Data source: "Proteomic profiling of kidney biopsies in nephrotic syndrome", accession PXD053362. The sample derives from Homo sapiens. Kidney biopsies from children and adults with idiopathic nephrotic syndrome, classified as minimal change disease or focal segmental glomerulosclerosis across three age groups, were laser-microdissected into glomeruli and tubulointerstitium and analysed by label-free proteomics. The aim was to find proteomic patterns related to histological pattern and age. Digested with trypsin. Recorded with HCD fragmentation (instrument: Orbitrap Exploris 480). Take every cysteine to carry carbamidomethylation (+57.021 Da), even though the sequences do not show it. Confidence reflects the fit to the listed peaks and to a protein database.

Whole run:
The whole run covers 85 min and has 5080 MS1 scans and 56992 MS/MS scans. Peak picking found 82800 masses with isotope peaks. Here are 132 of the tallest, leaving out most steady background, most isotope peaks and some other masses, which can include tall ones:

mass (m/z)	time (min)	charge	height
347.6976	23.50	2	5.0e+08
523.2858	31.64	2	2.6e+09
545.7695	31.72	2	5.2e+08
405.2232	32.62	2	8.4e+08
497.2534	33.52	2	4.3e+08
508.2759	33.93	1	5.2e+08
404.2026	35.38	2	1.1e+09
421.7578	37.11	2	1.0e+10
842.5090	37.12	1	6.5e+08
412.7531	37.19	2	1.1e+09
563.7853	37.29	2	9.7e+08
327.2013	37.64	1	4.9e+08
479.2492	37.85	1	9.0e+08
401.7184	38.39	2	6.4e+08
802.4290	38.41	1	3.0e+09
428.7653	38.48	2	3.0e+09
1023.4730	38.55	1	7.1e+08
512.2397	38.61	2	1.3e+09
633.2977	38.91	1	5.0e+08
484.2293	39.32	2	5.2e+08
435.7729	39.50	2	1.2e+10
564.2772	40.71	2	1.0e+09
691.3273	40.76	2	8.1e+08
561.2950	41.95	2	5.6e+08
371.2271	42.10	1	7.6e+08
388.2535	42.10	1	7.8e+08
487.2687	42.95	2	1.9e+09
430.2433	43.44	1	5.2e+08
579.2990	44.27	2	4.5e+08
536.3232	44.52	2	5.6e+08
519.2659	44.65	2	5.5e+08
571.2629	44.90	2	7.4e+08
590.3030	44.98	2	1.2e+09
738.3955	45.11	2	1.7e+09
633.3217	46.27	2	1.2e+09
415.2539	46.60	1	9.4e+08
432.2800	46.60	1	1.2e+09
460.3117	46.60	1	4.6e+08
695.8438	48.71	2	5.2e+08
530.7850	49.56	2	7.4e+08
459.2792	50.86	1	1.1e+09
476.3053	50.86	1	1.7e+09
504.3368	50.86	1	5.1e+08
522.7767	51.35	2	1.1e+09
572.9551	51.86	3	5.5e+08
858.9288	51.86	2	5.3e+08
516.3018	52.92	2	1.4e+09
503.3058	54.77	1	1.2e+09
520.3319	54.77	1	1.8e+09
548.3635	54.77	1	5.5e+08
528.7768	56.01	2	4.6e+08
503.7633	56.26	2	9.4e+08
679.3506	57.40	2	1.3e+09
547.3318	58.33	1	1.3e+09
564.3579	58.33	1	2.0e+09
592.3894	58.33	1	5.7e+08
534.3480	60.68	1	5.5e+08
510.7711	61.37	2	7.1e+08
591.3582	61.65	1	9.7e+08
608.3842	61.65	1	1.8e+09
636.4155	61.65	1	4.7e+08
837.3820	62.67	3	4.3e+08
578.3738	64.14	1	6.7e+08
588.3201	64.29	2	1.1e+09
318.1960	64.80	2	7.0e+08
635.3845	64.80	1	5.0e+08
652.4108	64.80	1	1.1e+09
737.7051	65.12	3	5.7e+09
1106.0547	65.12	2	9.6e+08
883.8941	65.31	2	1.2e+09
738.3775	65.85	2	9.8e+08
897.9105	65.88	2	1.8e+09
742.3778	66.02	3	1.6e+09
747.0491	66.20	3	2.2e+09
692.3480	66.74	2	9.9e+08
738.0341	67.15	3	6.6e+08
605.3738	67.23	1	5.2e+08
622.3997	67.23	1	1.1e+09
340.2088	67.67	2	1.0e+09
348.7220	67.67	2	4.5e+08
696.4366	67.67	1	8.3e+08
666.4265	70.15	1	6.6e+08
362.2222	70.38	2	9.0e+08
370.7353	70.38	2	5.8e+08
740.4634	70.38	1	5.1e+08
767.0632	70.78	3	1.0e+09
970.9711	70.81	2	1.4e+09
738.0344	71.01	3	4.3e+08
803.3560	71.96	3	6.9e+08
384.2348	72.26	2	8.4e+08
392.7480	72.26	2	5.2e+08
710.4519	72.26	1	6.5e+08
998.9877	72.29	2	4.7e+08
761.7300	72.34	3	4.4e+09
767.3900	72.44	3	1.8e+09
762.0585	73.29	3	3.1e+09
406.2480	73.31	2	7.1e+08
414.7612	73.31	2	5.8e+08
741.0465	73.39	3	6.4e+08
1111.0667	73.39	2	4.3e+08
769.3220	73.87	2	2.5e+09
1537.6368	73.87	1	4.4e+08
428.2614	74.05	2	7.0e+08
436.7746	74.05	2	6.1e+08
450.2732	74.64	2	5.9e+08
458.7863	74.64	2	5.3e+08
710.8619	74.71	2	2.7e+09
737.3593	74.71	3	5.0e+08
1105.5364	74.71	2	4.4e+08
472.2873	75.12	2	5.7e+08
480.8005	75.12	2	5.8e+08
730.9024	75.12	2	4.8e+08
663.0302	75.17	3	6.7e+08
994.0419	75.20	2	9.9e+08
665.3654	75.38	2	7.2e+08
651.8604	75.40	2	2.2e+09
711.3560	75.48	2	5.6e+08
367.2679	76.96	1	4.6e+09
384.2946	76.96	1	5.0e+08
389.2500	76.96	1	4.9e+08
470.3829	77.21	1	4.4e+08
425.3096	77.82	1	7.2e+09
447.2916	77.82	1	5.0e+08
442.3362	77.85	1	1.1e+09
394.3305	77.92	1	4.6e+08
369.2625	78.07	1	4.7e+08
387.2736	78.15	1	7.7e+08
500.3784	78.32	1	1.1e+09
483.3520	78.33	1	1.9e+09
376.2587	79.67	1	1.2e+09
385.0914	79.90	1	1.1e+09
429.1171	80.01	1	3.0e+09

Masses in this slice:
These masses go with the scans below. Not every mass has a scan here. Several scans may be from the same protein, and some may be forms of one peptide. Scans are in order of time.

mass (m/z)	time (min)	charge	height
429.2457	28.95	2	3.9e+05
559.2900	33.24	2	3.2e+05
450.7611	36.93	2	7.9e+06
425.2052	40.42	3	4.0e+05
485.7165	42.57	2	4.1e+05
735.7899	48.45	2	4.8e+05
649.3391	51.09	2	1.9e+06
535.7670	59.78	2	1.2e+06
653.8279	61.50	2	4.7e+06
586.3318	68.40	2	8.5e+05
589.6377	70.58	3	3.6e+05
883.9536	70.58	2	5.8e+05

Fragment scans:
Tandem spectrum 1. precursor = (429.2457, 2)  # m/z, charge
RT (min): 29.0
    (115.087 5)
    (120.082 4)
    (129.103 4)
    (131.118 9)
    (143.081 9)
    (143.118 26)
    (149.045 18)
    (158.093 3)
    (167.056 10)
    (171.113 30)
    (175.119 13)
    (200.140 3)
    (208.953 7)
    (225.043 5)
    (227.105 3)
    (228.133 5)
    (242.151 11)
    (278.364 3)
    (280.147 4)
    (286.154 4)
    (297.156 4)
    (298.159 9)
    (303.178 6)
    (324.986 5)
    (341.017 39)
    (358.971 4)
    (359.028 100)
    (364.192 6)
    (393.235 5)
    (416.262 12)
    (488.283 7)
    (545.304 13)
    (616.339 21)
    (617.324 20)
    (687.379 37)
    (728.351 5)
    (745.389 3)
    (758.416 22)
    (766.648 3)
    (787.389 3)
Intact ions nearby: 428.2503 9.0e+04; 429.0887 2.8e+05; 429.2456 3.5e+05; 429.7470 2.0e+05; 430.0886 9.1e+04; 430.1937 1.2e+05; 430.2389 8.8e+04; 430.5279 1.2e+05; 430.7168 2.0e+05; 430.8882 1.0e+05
Fragment assignments:
143.118  a2
158.093  y1-NH3
171.113  b2
175.119  y1
242.151  b3
286.154  y3-NH3
303.178  y3
416.262  y4
545.304  y5
616.339  y6
687.379  y7
758.416  y8
Putative peptide: VAAAELGAR [secure]
Source protein: 5-hydroxymethyl-dUMP N-hydrolase (DNPH1, O43598)

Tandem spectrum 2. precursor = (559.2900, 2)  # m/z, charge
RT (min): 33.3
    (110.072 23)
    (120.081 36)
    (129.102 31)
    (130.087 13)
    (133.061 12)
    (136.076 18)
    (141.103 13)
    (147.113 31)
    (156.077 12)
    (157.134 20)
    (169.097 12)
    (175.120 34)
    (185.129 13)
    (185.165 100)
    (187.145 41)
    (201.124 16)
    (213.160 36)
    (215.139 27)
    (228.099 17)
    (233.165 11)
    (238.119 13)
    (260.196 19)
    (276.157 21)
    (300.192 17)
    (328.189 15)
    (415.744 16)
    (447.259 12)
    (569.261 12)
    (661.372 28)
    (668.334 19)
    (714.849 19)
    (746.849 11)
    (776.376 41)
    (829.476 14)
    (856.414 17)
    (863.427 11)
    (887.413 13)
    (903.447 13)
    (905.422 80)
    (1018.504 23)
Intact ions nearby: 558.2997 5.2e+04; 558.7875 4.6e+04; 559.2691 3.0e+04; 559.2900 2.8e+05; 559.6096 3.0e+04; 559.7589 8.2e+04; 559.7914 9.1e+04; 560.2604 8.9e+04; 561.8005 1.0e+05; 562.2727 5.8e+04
Fragment assignments: none
Putative peptide: unidentified

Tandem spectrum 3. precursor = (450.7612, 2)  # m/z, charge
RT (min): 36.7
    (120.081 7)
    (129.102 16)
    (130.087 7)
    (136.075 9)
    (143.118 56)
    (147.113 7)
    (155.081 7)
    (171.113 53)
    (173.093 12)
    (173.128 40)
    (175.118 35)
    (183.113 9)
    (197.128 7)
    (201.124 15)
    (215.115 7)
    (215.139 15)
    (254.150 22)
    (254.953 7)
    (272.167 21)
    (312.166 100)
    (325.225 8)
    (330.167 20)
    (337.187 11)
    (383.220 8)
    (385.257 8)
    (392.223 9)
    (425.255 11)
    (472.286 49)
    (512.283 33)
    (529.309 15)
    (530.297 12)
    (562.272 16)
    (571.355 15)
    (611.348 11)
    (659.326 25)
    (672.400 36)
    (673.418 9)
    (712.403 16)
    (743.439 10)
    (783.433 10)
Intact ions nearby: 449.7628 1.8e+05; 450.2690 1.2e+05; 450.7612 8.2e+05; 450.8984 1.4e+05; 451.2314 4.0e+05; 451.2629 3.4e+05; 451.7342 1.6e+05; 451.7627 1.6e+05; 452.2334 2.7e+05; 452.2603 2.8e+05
Fragment assignments:
173.128  a2
175.118  y1
183.113  b2-H2O
201.124  b2
272.167  y2
330.167  b3
472.286  y4
571.355  y5
611.348  b6-H2O
Putative peptide: ISEVVTPR [secure]
Source protein: Complement factor B (CFB, P00751)

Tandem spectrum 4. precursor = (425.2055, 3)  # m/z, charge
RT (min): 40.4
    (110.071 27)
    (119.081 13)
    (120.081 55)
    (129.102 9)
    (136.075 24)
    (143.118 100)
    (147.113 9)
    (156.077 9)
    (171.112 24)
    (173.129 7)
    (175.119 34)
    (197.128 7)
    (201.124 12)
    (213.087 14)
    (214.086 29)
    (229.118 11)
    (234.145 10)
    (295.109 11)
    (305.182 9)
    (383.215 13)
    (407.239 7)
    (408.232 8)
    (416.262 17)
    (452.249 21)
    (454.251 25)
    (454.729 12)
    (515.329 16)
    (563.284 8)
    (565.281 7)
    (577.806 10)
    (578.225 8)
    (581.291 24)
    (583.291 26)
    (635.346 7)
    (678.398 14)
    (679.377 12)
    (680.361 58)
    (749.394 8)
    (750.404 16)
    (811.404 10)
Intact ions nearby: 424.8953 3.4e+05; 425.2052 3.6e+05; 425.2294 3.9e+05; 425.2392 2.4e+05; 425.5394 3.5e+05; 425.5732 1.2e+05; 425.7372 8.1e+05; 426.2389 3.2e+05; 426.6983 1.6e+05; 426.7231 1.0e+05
Fragment assignments:
110.071  immonium H
120.081  immonium F
175.119  y1
295.109  b2
383.215  y3
454.251  y4
454.729  y8 2+
565.281  y5-H2O
578.225  b5
583.291  y5
811.404  y7
Putative peptide: FM[Oxidation]APDIEAAHR [secure]
Source protein: Histidine ammonia-lyase (HAL, P42357)

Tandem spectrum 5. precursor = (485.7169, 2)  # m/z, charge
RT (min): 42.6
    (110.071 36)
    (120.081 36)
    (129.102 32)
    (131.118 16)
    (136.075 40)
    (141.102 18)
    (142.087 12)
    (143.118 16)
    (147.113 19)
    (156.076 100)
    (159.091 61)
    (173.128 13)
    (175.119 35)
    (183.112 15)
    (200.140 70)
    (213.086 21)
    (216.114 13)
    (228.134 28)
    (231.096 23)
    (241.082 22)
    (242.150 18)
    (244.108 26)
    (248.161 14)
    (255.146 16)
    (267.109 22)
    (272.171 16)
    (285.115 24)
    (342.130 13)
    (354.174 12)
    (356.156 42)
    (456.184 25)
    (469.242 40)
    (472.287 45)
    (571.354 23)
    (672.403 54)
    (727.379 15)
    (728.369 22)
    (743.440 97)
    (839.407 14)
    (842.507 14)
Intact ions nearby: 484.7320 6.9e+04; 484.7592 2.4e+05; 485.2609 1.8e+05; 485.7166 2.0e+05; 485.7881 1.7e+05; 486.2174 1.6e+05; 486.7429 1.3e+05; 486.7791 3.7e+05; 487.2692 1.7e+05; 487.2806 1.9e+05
Fragment assignments:
110.071  immonium H
156.076  y1
159.091  immonium W
231.096  a2
241.082  b2-H2O
267.109  y2-H2O
285.115  y2
356.156  y3
469.242  y4
Putative peptide: EEGWLAEH [secure]
Source protein: Phosphoenolpyruvate carboxykinase, cytosolic [GTP] (PCK1, P35558)

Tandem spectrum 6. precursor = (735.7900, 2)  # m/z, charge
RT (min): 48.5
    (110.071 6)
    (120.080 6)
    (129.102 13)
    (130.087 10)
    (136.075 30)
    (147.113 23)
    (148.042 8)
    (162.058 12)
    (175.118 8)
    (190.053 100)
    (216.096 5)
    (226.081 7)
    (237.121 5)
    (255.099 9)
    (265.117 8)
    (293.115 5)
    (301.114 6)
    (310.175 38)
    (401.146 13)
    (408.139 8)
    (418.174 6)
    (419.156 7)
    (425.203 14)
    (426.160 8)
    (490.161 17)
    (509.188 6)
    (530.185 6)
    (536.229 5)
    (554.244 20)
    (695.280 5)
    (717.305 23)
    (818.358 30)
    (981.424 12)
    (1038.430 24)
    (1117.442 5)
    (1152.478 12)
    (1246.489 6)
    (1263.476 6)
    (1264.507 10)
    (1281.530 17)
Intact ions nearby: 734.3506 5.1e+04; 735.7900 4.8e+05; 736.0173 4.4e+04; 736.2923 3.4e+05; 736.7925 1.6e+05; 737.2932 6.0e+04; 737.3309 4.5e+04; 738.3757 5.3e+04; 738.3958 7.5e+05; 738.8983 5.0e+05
Fragment assignments:
129.102  y1-H2O
130.087  y1-NH3
136.075  immonium Y
147.113  y1
162.058  a1
190.053  b1
237.121  internal YT-CO
255.099  b2-CH4SO
265.117  internal YT
293.115  internal YE
301.114  internal ENG
310.175  y2
408.139  internal YED
425.203  y3
426.160  b4-CH4SO
490.161  b4
509.188  internal TYED
536.229  y4-H2O
554.244  y4
717.305  y5
818.358  y6
981.424  y7
1038.430  y8
1152.478  y9
1264.507  y10-NH3
1281.530  y10
Putative peptide: [Acetyl]-M[Oxidation]ENGYTYEDYK [secure]
Source protein: Purine nucleoside phosphorylase (PNP, P00491)

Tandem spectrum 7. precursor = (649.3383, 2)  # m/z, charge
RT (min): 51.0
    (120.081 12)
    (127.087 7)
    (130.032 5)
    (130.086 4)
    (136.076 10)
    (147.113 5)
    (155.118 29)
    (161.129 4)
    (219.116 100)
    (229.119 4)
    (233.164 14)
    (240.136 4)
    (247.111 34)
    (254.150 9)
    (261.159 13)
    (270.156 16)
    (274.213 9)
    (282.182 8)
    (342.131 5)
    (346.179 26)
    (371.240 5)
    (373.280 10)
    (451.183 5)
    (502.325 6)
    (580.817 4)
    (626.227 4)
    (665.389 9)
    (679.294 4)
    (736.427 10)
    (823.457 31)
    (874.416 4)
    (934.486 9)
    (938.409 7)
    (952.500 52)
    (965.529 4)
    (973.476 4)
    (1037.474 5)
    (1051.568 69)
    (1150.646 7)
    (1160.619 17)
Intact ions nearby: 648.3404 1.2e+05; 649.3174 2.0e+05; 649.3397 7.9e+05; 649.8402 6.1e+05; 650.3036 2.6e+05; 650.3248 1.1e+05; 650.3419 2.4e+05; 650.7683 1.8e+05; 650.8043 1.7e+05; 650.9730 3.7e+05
Fragment assignments: none
Putative peptide: no confident match

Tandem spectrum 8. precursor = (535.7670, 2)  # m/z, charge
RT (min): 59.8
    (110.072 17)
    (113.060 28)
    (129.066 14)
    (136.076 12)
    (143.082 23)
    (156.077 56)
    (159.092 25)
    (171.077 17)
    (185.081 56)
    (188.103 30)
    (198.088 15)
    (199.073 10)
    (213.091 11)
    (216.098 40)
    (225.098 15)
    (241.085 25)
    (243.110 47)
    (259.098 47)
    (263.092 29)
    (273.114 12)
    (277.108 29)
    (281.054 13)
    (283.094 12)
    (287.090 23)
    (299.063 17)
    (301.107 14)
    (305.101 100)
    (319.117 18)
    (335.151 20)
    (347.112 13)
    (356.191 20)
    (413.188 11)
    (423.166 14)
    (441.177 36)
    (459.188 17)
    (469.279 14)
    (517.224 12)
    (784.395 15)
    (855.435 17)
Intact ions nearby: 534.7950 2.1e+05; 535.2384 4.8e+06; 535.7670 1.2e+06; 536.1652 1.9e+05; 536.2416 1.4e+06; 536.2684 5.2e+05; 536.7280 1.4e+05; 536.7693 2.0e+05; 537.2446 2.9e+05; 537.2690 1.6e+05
Fragment assignments:
110.072  immonium H
156.077  y1
159.092  immonium W
188.103  a2
198.088  b2-H2O
199.073  b2-NH3
216.098  b2
225.098  y2-H2O
243.110  y2
356.191  y3
469.279  y4
784.395  y6
855.435  y7
Putative peptide: NTAEWLLSH [secure]
Source protein: Purine nucleoside phosphorylase (PNP, P00491)

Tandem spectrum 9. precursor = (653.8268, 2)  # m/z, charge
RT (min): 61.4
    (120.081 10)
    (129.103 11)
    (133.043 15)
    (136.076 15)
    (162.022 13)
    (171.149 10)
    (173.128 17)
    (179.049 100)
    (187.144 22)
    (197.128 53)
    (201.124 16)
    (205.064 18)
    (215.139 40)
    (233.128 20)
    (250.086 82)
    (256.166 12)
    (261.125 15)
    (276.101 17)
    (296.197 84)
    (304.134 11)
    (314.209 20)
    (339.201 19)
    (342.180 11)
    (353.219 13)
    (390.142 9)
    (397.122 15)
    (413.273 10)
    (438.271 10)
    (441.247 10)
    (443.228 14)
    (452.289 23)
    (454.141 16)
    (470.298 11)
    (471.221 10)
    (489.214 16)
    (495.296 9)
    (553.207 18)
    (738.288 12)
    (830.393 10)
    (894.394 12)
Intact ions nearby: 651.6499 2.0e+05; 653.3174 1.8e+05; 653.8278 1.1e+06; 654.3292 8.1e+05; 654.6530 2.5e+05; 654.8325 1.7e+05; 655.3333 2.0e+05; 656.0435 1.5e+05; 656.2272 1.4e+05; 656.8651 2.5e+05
Fragment assignments:
133.043  immonium C(cam)
173.128  internal TV-CO
179.049  y1
187.144  a2
197.128  b2-H2O
201.124  internal TV
205.064  internal GM[Oxidation]
215.139  b2
250.086  y2
256.166  internal VVG
276.101  internal GM[Oxidation]A
296.197  b3-H2O
304.134  internal VGM[Oxidation]
314.209  b3
342.180  internal GVGQ
390.142  y4-CH4SO
397.122  y3
413.273  b4
452.289  b5-H2O
454.141  y4
470.298  b5
489.214  y5-CH4SO
553.207  y5
738.288  y7
894.394  y9
Putative peptide: ITVVGVGQVGM[Oxidation]AC [secure]
Source protein: L-lactate dehydrogenase B chain (LDHB, P07195)

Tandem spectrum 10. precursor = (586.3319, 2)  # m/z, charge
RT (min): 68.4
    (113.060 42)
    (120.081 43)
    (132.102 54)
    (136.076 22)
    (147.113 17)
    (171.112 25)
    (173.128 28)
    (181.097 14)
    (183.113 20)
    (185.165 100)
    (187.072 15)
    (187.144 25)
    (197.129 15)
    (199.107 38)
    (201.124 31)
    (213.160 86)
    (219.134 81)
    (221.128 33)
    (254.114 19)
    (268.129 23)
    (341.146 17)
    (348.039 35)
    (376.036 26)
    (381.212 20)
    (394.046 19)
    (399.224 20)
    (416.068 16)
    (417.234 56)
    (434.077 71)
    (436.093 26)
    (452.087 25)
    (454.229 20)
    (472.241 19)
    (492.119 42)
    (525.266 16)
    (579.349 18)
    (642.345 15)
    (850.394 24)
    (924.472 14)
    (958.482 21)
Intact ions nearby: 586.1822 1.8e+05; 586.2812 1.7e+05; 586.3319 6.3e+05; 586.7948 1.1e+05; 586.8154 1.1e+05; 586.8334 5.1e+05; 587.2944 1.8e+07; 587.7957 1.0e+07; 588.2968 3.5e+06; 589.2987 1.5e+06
Fragment assignments:
132.102  y1
185.165  a2
201.124  y2-H2O
213.160  b2
219.134  y2
399.224  y4-H2O
417.234  y4
472.241  internal PSSSL
642.345  b7
Putative peptide: VIAPSSSLPTSL [probable]
Source protein: Desmoglein-1 (DSG1, Q02413), a common contaminant

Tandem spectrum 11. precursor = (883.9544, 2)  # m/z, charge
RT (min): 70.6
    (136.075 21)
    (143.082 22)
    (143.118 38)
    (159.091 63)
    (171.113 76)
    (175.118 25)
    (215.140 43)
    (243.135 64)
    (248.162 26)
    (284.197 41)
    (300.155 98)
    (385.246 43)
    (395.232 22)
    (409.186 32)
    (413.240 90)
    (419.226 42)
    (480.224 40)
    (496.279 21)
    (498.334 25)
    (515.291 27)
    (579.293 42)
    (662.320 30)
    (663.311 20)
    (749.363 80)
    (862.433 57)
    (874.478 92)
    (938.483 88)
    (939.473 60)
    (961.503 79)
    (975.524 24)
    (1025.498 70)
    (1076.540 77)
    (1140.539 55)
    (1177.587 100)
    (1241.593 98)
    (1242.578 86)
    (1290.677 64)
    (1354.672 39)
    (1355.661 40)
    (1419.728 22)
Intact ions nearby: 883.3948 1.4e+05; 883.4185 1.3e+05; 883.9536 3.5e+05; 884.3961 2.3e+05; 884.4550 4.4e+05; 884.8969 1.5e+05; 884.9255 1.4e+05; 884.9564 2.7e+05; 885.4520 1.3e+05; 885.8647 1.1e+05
Fragment assignments:
136.075  immonium Y
143.118  a2
171.113  b2
175.118  y1
284.197  b3
300.155  internal GIE
385.246  a4
395.232  b4-H2O
409.186  y3
413.240  b4
480.224  y4
515.291  y5-CH4SO
579.293  y5
874.478  y8-CH4SO
938.483  y8
1025.498  y9
1076.540  y10-CH4SO
1140.539  y10
1177.587  y11-CH4SO
1241.593  y11
1290.677  y12-CH4SO
1354.672  y12
Putative peptide: IGIELTDSPYVVASM[Oxidation]R [secure]
Source protein: Phosphoenolpyruvate carboxykinase, cytosolic [GTP] (PCK1, P35558)

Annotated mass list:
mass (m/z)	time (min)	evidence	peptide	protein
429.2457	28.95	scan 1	VAAAELGAR	DNPH1
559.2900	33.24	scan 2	unlabelled	-
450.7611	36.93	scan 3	ISEVVTPR	CFB
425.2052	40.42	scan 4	FM[Oxidation]APDIEAAHR	HAL
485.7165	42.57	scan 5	EEGWLAEH	PCK1
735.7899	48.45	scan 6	[Acetyl]-M[Oxidation]ENGYTYEDYK	PNP
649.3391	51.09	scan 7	unlabelled	-
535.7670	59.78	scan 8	NTAEWLLSH	PNP
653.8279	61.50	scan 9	ITVVGVGQVGM[Oxidation]AC	LDHB
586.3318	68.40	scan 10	VIAPSSSLPTSL	DSG1, a contaminant
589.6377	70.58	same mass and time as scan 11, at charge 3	IGIELTDSPYVVASM[Oxidation]R	PCK1
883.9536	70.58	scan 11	IGIELTDSPYVVASM[Oxidation]R	PCK1

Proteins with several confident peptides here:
- Scans 5 and 11: 2 peptides of Phosphoenolpyruvate carboxykinase, cytosolic [GTP] (PCK1, P35558). These scans cover residues 156-171 and 257-264 of its 622 residues.
- Scans 6 and 8: 2 peptides of Purine nucleoside phosphorylase (PNP, P00491). These scans cover residues 1-20 of its 289 residues.